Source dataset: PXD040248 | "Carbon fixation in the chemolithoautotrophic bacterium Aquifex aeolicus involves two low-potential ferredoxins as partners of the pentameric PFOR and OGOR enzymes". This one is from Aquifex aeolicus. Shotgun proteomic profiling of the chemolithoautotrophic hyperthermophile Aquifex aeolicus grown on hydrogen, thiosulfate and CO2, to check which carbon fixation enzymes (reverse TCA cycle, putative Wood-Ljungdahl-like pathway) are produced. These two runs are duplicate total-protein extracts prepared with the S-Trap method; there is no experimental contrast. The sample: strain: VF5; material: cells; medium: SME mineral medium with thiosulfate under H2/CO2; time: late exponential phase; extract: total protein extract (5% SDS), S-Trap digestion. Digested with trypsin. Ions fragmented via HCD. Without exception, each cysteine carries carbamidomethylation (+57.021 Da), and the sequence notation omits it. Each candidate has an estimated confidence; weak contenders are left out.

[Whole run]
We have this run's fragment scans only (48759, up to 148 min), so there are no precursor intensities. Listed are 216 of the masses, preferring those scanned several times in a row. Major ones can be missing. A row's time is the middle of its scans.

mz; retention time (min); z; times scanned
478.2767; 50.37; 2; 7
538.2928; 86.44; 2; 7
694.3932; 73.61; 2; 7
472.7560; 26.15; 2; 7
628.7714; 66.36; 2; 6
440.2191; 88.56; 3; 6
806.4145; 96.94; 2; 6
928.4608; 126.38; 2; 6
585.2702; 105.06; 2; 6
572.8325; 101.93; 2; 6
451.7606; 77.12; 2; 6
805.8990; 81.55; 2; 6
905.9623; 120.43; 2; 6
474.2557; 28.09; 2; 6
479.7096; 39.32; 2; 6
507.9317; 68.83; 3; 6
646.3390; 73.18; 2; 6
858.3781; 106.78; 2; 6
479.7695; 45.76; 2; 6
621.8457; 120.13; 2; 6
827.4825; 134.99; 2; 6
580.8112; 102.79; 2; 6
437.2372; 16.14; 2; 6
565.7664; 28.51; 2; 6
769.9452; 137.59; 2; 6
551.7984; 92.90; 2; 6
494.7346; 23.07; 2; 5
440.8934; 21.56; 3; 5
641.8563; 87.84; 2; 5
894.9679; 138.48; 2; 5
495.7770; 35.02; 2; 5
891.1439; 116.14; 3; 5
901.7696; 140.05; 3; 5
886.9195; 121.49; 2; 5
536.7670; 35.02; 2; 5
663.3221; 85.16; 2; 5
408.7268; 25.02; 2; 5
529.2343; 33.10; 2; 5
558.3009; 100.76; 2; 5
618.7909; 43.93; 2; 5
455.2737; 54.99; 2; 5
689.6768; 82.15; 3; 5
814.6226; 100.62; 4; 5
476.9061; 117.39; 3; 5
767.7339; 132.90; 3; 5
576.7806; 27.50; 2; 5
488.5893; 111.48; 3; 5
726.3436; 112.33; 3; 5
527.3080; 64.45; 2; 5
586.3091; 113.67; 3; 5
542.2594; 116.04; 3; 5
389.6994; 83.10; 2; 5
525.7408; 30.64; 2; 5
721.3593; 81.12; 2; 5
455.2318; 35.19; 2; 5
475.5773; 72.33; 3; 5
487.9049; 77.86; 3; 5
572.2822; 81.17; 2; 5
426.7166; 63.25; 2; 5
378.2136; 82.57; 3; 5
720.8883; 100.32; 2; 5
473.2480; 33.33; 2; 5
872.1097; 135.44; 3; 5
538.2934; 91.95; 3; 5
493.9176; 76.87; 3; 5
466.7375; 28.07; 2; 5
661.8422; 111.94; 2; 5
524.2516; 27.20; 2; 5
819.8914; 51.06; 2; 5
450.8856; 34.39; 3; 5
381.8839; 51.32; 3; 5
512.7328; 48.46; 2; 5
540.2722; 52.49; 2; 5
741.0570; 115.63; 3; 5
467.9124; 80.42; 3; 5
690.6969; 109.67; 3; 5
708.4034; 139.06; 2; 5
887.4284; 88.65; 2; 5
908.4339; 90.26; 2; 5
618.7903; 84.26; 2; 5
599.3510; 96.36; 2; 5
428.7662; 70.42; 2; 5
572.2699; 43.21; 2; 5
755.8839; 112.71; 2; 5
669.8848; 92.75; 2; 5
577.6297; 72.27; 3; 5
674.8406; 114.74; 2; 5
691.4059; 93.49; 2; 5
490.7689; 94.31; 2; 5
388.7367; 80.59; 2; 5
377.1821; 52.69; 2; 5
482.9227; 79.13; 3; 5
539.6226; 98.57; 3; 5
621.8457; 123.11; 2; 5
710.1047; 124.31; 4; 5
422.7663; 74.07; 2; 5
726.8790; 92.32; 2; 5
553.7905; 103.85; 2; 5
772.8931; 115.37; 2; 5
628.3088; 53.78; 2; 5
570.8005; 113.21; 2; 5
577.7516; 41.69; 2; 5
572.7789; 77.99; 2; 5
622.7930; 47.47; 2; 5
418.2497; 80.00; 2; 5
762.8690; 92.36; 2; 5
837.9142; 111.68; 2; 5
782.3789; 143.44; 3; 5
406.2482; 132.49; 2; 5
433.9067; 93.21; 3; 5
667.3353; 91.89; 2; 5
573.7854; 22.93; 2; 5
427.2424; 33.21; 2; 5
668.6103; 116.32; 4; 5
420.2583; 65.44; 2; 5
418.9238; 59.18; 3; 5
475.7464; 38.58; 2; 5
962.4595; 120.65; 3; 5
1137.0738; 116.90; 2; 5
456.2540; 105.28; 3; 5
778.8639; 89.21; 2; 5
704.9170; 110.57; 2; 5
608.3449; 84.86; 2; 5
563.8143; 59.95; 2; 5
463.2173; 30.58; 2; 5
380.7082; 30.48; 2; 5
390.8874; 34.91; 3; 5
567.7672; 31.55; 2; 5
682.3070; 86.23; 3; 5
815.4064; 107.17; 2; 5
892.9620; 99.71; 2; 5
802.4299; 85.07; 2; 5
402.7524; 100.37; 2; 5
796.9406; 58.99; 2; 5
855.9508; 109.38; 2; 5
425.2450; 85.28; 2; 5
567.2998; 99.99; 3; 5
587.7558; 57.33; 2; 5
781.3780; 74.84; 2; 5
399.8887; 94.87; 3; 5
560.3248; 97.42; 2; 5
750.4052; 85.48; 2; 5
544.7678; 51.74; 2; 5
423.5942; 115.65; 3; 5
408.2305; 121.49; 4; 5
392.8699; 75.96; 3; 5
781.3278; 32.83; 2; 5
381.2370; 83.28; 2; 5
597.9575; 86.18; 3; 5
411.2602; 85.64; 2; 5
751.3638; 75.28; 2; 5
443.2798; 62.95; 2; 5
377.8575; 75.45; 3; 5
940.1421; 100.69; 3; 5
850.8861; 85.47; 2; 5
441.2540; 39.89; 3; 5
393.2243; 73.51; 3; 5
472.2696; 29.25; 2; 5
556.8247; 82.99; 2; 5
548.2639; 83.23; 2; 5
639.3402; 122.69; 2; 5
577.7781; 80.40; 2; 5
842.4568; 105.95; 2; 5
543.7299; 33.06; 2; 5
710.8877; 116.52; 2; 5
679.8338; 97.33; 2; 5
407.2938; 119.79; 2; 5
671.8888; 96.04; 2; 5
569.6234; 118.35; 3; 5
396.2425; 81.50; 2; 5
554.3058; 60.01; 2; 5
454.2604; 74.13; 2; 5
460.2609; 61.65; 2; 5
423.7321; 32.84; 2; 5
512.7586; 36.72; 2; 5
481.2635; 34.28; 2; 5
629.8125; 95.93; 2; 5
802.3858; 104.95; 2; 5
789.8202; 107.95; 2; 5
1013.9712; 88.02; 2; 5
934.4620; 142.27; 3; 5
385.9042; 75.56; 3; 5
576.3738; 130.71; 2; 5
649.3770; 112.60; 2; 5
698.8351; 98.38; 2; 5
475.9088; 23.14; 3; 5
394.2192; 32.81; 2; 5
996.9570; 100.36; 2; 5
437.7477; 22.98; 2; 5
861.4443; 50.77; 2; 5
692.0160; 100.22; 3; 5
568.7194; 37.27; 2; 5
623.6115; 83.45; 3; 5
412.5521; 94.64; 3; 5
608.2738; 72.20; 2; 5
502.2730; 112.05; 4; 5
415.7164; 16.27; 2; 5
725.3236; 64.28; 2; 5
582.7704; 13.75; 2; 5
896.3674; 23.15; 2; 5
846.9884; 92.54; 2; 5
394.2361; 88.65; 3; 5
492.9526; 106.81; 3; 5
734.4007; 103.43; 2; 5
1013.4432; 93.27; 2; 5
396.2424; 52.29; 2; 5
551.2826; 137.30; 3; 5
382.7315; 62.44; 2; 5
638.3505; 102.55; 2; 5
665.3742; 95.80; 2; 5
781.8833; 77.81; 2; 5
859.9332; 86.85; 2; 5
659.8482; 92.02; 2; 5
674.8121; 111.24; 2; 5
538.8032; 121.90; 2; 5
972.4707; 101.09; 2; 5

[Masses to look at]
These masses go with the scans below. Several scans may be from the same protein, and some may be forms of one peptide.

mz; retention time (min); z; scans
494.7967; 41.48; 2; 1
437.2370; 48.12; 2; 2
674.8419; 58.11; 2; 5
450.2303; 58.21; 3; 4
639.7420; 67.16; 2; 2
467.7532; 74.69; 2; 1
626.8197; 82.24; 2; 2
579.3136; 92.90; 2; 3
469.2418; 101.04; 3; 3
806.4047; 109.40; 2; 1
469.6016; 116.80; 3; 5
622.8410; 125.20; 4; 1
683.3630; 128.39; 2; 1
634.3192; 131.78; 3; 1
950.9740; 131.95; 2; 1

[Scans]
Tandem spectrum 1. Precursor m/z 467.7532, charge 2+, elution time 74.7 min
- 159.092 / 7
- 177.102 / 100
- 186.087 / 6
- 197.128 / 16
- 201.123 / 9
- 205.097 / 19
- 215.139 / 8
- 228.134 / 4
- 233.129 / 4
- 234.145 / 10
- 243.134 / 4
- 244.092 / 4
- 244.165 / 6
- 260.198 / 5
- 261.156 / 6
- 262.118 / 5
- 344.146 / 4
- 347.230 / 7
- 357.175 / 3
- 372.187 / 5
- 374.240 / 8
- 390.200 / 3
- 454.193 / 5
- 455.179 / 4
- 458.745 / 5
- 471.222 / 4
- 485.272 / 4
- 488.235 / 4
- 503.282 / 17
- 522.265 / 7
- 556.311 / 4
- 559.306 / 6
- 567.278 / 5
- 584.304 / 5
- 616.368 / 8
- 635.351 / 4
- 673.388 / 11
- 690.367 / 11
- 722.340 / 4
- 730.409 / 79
Fragment annotation:
| m/z | ion |
|---|---|
| 260.198 | y2 |
| 374.240 | y3 |
| 503.282 | y4 |
| 616.368 | y5 |
| 673.388 | y6 |
| 730.409 | y7 |
| 205.097 | b2 |
| 262.118 | b3 |
| 485.272 | y4-H2O |
| 177.102 | a2 |
| 458.745 | p-H2O++ |
| 215.139 | int IE-CO |
| 228.134 | int NL |
| 243.134 | int IE |
| 244.092 | int EN |
| 357.175 | int IEN |
Interpretation: GFGGIENLK (99%)
From: Alcohol dehydrogenase (adh1, O67374)

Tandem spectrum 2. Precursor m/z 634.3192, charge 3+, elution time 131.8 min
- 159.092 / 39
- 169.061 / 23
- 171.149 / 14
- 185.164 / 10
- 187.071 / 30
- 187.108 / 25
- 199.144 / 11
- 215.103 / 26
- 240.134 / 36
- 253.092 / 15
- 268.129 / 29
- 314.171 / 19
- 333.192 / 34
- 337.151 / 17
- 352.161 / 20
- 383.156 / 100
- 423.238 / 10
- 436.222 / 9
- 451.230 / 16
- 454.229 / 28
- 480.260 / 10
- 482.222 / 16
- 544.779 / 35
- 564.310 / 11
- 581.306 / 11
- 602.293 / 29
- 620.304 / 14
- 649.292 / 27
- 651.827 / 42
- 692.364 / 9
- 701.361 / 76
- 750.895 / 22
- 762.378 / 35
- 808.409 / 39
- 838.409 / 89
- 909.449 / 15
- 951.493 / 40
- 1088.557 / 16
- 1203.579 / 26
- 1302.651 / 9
Fragment annotation:
| m/z | ion |
|---|---|
| 333.192 | y2 |
| 480.260 | y3 |
| 581.306 | y4 |
| 838.409 | y7 |
| 951.493 | y8 |
| 1088.557 | y9 |
| 544.779 | y9++ |
| 1203.579 | y10 |
| 602.293 | y10++ |
| 1302.651 | y11 |
| 651.827 | y11++ |
| 701.361 | y12++ |
| 750.895 | y13++ |
| 808.409 | y14++ |
| 187.071 | b2 |
| 169.061 | b2-H2O |
| 268.129 | b3-H2O |
| 383.156 | b4-H2O |
| 482.222 | b5-H2O |
| 171.149 | int VV-CO |
| 187.108 | int VD-CO |
| 199.144 | int VV |
| 215.103 | int VD |
| 253.092 | int DH |
| 314.171 | int VDV |
| 352.161 | int VDH |
| 451.230 | int VVDH |
| 159.092 | imm. W |
Interpretation: EGVDVVVDHIGEATFWK (99%)
From: Alcohol dehydrogenase (adh1, O67374)
Apparently also in the isolation window: REAYELFENMMENVK (3+, m/z 634.96): y5 620.304, b5 649.292, b6 762.378, b7 909.449

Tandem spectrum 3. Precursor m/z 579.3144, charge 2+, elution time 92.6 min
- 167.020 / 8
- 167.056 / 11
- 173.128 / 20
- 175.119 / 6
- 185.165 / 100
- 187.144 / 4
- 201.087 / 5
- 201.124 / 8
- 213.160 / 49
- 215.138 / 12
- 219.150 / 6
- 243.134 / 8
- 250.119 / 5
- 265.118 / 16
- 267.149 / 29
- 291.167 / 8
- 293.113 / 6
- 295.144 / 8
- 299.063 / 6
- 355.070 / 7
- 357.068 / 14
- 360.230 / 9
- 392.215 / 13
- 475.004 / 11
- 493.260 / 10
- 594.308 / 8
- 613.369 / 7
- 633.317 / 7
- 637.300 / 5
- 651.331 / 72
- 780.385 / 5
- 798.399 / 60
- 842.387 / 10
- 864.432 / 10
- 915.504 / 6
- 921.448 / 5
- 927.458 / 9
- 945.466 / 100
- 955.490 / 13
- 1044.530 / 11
Fragment annotation:
| m/z | ion |
|---|---|
| 291.167 | y3 |
| 392.215 | y4 |
| 493.260 | y5 |
| 594.308 | y6 |
| 651.331 | y7 |
| 798.399 | y8 |
| 945.466 | y9 |
| 1044.530 | y10 |
| 213.160 | b2 |
| 360.230 | b3 |
| 633.317 | y7-H2O |
| 780.385 | y8-H2O |
| 927.458 | y9-H2O |
| 185.165 | a2 |
| 267.149 | int FF-CO |
| 295.144 | int FF |
Interpretation: LVFFGTTTGSK (99%)
From: Alcohol dehydrogenase (adh1, O67374)

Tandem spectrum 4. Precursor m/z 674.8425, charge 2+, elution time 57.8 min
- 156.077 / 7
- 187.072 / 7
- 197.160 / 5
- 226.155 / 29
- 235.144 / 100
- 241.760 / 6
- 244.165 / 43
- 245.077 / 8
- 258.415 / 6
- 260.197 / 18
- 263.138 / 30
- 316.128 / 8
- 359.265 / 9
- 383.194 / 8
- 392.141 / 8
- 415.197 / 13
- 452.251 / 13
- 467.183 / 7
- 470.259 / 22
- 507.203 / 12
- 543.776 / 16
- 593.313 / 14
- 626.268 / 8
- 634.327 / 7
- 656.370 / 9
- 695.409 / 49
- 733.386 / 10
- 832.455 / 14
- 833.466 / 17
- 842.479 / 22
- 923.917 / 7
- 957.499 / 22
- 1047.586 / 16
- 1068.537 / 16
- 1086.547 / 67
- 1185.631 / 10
Fragment annotation:
| m/z | ion |
|---|---|
| 244.165 | y2 |
| 470.259 | y4 |
| 695.409 | y6 |
| 842.479 | y7 |
| 957.499 | y8 |
| 1086.547 | y9 |
| 543.776 | y9++ |
| 1185.631 | y10 |
| 593.313 | y10++ |
| 263.138 | b2 |
| 507.203 | b4 |
| 226.155 | y2-H2O |
| 452.251 | y4-H2O |
| 1068.537 | y9-H2O |
| 235.144 | a2 |
| 245.077 | int ED |
Interpretation: YVEDFPKPEPK (99%)
From: Alcohol dehydrogenase (adh1, O67374)

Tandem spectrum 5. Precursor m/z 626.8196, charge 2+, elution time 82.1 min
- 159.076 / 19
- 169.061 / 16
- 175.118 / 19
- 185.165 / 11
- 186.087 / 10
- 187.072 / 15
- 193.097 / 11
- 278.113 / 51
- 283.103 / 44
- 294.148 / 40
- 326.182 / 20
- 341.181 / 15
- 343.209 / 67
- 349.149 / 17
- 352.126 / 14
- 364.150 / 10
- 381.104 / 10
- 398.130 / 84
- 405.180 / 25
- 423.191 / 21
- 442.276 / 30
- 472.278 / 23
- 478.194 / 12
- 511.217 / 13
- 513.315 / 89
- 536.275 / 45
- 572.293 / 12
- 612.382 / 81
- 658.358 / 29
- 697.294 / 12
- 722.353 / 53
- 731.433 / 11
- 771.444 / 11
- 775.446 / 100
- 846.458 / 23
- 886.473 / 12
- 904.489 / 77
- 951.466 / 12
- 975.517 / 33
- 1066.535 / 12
Fragment annotation:
| m/z | ion |
|---|---|
| 175.118 | y1 |
| 343.209 | y3 |
| 442.276 | y4 |
| 513.315 | y5 |
| 612.382 | y6 |
| 775.446 | y7 |
| 904.489 | y8 |
| 975.517 | y9 |
| 278.113 | b3 |
| 349.149 | b4 |
| 478.194 | b5 |
| 326.182 | y3-NH3 |
| 886.473 | y8-H2O |
| 364.150 | int YAE |
Interpretation: GGYAEYVAVPAR (99%)
From: Alcohol dehydrogenase (adh1, O67374)

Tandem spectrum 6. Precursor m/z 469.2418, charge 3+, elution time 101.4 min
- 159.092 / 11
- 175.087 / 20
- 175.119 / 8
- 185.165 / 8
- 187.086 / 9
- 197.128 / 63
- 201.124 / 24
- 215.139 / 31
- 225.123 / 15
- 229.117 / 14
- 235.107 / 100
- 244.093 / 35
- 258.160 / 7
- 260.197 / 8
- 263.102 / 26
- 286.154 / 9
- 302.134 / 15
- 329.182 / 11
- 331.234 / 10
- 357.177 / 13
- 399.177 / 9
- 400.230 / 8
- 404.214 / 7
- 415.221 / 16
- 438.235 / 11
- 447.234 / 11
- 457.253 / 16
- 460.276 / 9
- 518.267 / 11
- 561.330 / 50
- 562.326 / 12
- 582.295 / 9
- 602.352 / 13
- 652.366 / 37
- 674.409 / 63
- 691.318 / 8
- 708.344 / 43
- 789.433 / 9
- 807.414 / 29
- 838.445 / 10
Fragment annotation:
| m/z | ion |
|---|---|
| 447.234 | y3 |
| 708.344 | y5 |
| 807.414 | y6 |
| 404.214 | y6++ |
| 518.267 | y8++ |
| 582.295 | y10++ |
| 691.318 | y5-NH3 |
| 225.123 | b2-H2O |
| 215.139 | a2 |
| 244.093 | int GAD |
| 357.177 | int LGAD |
| 399.177 | int FNH |
Interpretation: ELGADLVFNHYK (90%)
From: Alcohol dehydrogenase (adh1, O67374)

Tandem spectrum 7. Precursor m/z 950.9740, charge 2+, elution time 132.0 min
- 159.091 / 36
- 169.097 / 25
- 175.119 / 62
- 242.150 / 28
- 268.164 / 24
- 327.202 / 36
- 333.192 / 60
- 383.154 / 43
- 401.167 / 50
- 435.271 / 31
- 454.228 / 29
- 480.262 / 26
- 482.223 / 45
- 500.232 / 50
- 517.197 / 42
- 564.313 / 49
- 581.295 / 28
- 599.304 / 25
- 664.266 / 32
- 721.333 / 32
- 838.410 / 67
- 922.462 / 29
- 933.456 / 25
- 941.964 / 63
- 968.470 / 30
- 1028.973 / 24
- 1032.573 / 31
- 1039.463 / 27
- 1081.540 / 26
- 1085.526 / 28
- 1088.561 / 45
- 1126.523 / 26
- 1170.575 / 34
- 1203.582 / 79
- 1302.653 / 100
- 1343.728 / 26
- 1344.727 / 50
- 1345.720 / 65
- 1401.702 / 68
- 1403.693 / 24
Same neutral mass as scan 2, at another charge and at about the same time. Recurring here: that scan's y2, y3, y7, y9, y10 and y11.
Fragment annotation:
| m/z | ion |
|---|---|
| 333.192 | y2 |
| 480.262 | y3 |
| 838.410 | y7 |
| 1088.561 | y9 |
| 1203.582 | y10 |
| 1302.653 | y11 |
| 401.167 | b4 |
| 500.232 | b5 |
| 599.304 | b6 |
| 383.154 | b4-H2O |
| 482.223 | b5-H2O |
| 581.295 | b6-H2O |
| 1403.693 | b14-H2O |
| 941.964 | p-H2O++ |
| 159.091 | imm. W |
Interpretation: EGVDVVVDHIGEATFWK (99%)
From: Alcohol dehydrogenase (adh1, O67374)

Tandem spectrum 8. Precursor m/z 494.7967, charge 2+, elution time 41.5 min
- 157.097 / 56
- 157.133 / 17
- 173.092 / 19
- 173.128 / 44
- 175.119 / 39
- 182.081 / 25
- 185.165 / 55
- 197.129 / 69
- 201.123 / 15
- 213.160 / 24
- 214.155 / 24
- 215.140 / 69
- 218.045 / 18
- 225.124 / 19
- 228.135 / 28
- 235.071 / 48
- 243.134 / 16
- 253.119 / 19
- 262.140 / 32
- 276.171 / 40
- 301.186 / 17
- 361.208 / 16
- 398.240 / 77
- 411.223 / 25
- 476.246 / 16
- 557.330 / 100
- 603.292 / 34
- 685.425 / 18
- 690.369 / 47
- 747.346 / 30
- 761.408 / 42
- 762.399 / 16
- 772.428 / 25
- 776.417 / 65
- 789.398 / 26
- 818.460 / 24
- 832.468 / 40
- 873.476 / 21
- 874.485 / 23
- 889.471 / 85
Fragment annotation:
| m/z | ion |
|---|---|
| 262.140 | y2 |
| 361.208 | y3 |
| 557.330 | y5 |
| 685.425 | y6 |
| 157.097 | b2 |
| 276.171 | a3 |
Interpretation: GVFKPVVDK (98%)
From: Alcohol dehydrogenase (adh1, O67374)

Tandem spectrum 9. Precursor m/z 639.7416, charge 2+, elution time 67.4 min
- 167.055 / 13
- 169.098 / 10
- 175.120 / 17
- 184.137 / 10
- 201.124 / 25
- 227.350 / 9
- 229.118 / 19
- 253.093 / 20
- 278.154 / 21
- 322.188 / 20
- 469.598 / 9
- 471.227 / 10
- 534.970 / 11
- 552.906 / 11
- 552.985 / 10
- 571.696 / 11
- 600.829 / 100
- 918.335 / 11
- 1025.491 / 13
Fragment annotation: none made
Interpretation: no peptide assigned

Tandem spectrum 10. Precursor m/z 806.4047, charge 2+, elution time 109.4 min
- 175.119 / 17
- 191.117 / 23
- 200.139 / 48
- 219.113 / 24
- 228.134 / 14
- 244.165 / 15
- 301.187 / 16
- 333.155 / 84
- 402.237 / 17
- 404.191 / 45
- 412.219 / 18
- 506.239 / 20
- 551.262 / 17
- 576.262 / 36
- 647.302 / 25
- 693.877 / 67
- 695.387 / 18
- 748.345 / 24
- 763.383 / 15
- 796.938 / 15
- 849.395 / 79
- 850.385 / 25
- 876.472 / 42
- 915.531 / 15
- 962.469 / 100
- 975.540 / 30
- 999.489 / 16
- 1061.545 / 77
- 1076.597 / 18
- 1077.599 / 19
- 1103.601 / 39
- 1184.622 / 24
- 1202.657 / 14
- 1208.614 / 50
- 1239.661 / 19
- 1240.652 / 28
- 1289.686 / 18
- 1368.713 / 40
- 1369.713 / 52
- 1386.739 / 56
Fragment annotation:
| m/z | ion |
|---|---|
| 576.262 | y5 |
| 647.302 | y6 |
| 748.345 | y7 |
| 849.395 | y8 |
| 962.469 | y9 |
| 1061.545 | y10 |
| 1208.614 | y11 |
| 219.113 | b2 |
| 333.155 | b3 |
| 404.191 | b4 |
| 551.262 | b5 |
| 191.117 | a2 |
Interpretation: AFNAFVITTAGNEEK (99%)
From: Alcohol dehydrogenase (adh1, O67374)
Apparently also in the isolation window: KIEYDYLVIATGPK (2+, m/z 805.44): y2 244.165, y3 301.187, y4 402.237, y10 1076.597, y11 1239.661

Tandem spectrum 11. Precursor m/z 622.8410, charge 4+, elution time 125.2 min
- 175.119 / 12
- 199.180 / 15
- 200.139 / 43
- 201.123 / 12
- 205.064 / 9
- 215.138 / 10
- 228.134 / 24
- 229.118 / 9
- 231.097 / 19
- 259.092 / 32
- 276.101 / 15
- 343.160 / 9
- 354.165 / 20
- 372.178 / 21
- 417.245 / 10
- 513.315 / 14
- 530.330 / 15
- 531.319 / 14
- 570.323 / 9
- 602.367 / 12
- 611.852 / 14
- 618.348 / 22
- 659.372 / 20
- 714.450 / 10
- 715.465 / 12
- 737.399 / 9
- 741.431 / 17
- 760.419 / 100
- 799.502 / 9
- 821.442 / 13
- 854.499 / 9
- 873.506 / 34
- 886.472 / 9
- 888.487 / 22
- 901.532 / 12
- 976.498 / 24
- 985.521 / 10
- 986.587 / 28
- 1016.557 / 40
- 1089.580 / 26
Fragment annotation:
| m/z | ion |
|---|---|
| 531.319 | y5 |
| 618.348 | y6 |
| 976.498 | y10 |
| 1089.580 | y11 |
| 888.487 | y17++ |
| 205.064 | b2 |
| 276.101 | b3 |
| 886.472 | b17++ |
Interpretation: M[Oxidation]GALPVKPELPHILGSDVSGVVEK (90%)
From: Alcohol dehydrogenase (adh1, O67374)

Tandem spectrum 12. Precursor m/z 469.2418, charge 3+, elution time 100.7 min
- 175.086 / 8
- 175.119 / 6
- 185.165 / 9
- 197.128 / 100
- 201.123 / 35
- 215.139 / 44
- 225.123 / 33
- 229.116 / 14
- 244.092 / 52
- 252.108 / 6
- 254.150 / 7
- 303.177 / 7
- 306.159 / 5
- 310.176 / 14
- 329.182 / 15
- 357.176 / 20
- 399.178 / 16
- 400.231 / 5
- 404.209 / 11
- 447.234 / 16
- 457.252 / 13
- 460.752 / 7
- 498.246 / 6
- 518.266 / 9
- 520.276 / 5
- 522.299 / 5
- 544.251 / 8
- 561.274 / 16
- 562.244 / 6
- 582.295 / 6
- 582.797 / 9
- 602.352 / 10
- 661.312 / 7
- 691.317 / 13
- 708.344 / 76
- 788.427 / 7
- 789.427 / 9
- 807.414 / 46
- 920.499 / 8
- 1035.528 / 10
The same precursor as scan 6. The peaks in common include that scan's y3, y5, y6, y6++, y8++ and y10++.
Fragment annotation:
| m/z | ion |
|---|---|
| 310.176 | y2 |
| 447.234 | y3 |
| 561.274 | y4 |
| 708.344 | y5 |
| 807.414 | y6 |
| 404.209 | y6++ |
| 920.499 | y7 |
| 460.752 | y7++ |
| 1035.528 | y8 |
| 518.266 | y8++ |
| 582.295 | y10++ |
| 544.251 | y4-NH3 |
| 691.317 | y5-NH3 |
| 225.123 | b2-H2O |
| 215.139 | a2 |
| 201.123 | int DL-CO |
| 229.116 | int DL |
| 244.092 | int GAD |
| 252.108 | int NH |
| 357.176 | int LGAD |
| 399.178 | int FNH |
| 498.246 | int VFNH |
| 562.244 | int FNHY |
Interpretation: ELGADLVFNHYK (99%)
From: Alcohol dehydrogenase (adh1, O67374)

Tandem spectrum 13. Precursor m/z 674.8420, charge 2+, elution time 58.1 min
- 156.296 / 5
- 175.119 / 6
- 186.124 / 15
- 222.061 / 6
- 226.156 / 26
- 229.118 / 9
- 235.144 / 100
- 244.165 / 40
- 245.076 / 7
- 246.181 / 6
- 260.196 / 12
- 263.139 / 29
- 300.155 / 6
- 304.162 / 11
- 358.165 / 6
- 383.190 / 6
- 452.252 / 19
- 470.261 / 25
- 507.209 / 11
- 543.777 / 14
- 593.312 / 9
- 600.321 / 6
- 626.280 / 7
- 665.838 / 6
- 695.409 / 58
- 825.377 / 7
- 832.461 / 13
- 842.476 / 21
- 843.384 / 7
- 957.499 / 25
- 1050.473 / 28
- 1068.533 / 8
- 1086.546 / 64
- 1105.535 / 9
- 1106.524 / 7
Same precursor as scan 4 and at about the same time. Shared peaks include that scan's y2, y4, y6, y7, y8, y9, y9++ and y10++.
Fragment annotation:
| m/z | ion |
|---|---|
| 244.165 | y2 |
| 470.261 | y4 |
| 695.409 | y6 |
| 842.476 | y7 |
| 957.499 | y8 |
| 1086.546 | y9 |
| 543.777 | y9++ |
| 593.312 | y10++ |
| 263.139 | b2 |
| 507.209 | b4 |
| 226.156 | y2-H2O |
| 452.252 | y4-H2O |
| 1068.533 | y9-H2O |
| 235.144 | a2 |
| 665.838 | p-H2O++ |
| 229.118 | int VE |
| 245.076 | int ED |
Interpretation: YVEDFPKPEPK (99%)
From: Alcohol dehydrogenase (adh1, O67374)

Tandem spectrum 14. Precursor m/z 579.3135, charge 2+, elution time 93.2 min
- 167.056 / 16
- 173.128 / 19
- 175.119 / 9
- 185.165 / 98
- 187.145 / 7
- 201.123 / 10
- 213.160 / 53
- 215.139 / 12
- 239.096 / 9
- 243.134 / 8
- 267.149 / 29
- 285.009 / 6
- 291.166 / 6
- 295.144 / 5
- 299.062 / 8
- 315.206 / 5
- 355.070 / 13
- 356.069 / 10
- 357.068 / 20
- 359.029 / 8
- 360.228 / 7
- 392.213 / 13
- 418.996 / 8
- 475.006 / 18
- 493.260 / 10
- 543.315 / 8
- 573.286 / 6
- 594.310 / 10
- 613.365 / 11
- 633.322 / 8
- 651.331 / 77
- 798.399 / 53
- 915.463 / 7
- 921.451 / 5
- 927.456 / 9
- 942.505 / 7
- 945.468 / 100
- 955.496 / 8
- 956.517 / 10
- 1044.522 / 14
The same precursor as scan 3. Recurring here: that scan's b3, y3, y4, y5, y6, y7, y8 and y9.
Fragment annotation:
| m/z | ion |
|---|---|
| 291.166 | y3 |
| 392.213 | y4 |
| 493.260 | y5 |
| 594.310 | y6 |
| 651.331 | y7 |
| 798.399 | y8 |
| 945.468 | y9 |
| 213.160 | b2 |
| 360.228 | b3 |
| 633.322 | y7-H2O |
| 927.456 | y9-H2O |
| 185.165 | a2 |
| 267.149 | int FF-CO |
| 295.144 | int FF |
Interpretation: LVFFGTTTGSK (99%)
From: Alcohol dehydrogenase (adh1, O67374)

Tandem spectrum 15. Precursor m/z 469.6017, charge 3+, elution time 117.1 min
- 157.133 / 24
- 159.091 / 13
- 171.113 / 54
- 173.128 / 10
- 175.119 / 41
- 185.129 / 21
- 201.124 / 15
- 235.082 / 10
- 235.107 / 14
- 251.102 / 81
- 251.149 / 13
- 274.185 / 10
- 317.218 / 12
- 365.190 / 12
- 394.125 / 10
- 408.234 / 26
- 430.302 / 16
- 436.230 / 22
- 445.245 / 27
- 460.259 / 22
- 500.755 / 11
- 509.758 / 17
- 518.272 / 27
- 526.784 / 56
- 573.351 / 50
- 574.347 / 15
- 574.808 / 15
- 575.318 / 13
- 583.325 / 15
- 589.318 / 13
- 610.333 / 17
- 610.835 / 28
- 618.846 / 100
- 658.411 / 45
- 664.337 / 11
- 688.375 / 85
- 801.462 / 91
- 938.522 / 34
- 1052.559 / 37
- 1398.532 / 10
Fragment annotation:
| m/z | ion |
|---|---|
| 175.119 | y1 |
| 274.185 | y2 |
| 460.259 | y3 |
| 573.351 | y4 |
| 688.375 | y5 |
| 801.462 | y6 |
| 938.522 | y7 |
| 1052.559 | y8 |
| 526.784 | y8++ |
| 583.325 | y9++ |
| 618.846 | y10++ |
| 171.113 | b2 |
| 518.272 | y8-NH3++ |
| 574.808 | y9-NH3++ |
| 610.333 | y10-NH3++ |
| 589.318 | b6-NH3 |
| 157.133 | int AL-CO |
| 185.129 | int AL |
| 251.149 | int HL |
| 365.190 | int LNH |
| 436.230 | int ALNH |
| 159.091 | imm. W |
Interpretation: AVALNHLDIWVR (99%)
From: Alcohol dehydrogenase (adh1, O67374)

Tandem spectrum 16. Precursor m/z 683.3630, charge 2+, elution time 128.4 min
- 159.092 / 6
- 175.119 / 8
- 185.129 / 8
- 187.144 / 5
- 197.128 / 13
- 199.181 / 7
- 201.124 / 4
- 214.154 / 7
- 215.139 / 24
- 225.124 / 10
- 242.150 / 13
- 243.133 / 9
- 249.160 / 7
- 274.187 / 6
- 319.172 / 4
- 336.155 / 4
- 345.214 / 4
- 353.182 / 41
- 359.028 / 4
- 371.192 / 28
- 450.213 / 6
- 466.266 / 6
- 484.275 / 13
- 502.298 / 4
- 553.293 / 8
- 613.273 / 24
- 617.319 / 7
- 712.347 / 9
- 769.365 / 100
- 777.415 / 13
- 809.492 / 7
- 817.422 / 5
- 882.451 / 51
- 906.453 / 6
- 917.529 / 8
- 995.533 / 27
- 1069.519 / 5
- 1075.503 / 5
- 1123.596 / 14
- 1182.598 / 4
Fragment annotation:
| m/z | ion |
|---|---|
| 175.119 | y1 |
| 319.172 | y3 |
| 450.213 | y4 |
| 613.273 | y5 |
| 712.347 | y6 |
| 769.365 | y7 |
| 882.451 | y8 |
| 995.533 | y9 |
| 1123.596 | y10 |
| 243.133 | b2 |
| 371.192 | b3 |
| 484.275 | b4 |
| 553.293 | y10-H2O++ |
| 225.124 | b2-H2O |
| 353.182 | b3-H2O |
| 466.266 | b4-H2O |
| 215.139 | a2 |
| 214.154 | int IQ-CO |
| 242.150 | int IQ |
Interpretation: EIQLLGVYMGSR (99%)
From: Alcohol dehydrogenase (adh1, O67374)
Apparently also in the isolation window: LALYEPLGEFSK (2+, m/z 683.87): b2 185.129, y7 777.415, y8 906.453, y9 1069.519, y10 1182.598

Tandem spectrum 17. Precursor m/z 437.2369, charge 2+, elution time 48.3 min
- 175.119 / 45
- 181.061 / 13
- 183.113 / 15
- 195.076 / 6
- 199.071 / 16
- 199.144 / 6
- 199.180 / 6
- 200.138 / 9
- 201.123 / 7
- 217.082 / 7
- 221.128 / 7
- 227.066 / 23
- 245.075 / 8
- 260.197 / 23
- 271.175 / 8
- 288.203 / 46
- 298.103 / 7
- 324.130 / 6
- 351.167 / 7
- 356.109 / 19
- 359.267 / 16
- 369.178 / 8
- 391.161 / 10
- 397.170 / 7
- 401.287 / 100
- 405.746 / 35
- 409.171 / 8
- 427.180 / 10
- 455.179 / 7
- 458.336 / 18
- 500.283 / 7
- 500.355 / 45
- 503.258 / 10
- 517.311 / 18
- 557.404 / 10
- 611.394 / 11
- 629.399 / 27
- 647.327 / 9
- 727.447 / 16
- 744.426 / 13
Fragment annotation:
| m/z | ion |
|---|---|
| 175.119 | y1 |
| 288.203 | y2 |
| 401.287 | y3 |
| 500.355 | y4 |
| 629.399 | y5 |
| 744.426 | y6 |
| 245.075 | b2 |
| 271.175 | y2-NH3 |
| 611.394 | y5-H2O |
| 227.066 | b2-H2O |
| 356.109 | b3-H2O |
| 455.179 | b4-H2O |
| 217.082 | a2 |
Interpretation: EDEVLIR (99%)
From: Alcohol dehydrogenase (adh1, O67374)

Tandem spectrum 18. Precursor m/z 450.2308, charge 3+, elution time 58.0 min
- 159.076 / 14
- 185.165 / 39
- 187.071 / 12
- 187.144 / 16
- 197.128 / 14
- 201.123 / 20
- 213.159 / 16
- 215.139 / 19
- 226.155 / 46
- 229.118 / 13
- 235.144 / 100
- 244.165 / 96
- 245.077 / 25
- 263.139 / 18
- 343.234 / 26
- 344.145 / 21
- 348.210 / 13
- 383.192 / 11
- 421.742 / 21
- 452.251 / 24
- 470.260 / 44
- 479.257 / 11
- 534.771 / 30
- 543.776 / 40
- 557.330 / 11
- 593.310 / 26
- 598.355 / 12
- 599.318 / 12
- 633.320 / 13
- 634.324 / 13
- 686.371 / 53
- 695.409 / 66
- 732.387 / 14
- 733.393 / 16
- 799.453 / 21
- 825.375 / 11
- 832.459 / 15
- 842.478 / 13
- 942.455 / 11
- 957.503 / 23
The same neutral mass as scan 4, in a different charge state and at about the same time. Shared peaks include that scan's b2, y2, y4, y6, y7, y8, y9++ and y10++.
Fragment annotation:
| m/z | ion |
|---|---|
| 244.165 | y2 |
| 470.260 | y4 |
| 598.355 | y5 |
| 695.409 | y6 |
| 348.210 | y6++ |
| 842.478 | y7 |
| 421.742 | y7++ |
| 957.503 | y8 |
| 479.257 | y8++ |
| 543.776 | y9++ |
| 593.310 | y10++ |
| 263.139 | b2 |
| 226.155 | y2-H2O |
| 452.251 | y4-H2O |
| 534.771 | y9-H2O++ |
| 235.144 | a2 |
| 201.123 | int VE-CO |
| 229.118 | int VE |
| 245.077 | int ED |
| 344.145 | int VED |
Interpretation: YVEDFPKPEPK (99%)
From: Alcohol dehydrogenase (adh1, O67374)

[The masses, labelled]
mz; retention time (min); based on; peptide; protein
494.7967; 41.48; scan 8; GVFKPVVDK; adh1
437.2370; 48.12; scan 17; EDEVLIR; adh1
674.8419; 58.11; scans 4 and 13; YVEDFPKPEPK; adh1
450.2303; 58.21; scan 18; YVEDFPKPEPK; adh1
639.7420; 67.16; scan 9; not assigned; -
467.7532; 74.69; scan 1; GFGGIENLK; adh1
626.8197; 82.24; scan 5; GGYAEYVAVPAR; adh1
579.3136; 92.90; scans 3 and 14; LVFFGTTTGSK; adh1
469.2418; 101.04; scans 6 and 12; ELGADLVFNHYK; adh1
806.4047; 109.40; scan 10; AFNAFVITTAGNEEK; adh1
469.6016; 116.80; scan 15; AVALNHLDIWVR; adh1
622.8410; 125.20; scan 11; M[Oxidation]GALPVKPELPHILGSDVSGVVEK; adh1
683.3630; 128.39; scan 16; EIQLLGVYMGSR; adh1
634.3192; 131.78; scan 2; EGVDVVVDHIGEATFWK; adh1
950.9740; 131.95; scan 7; EGVDVVVDHIGEATFWK; adh1

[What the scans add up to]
- Scans 1, 2, 3, 4, 5, 6, 7, 8, 10, 11, 12, 13, 14, 15, 16, 17 and 18: 12 peptides of Alcohol dehydrogenase (adh1, O67374). These scans cover residues 8-34, 37-72, 120-131, 190-204, 210-221, 234-250, 261-271, 283-294 and 307-315 of its 343 residues.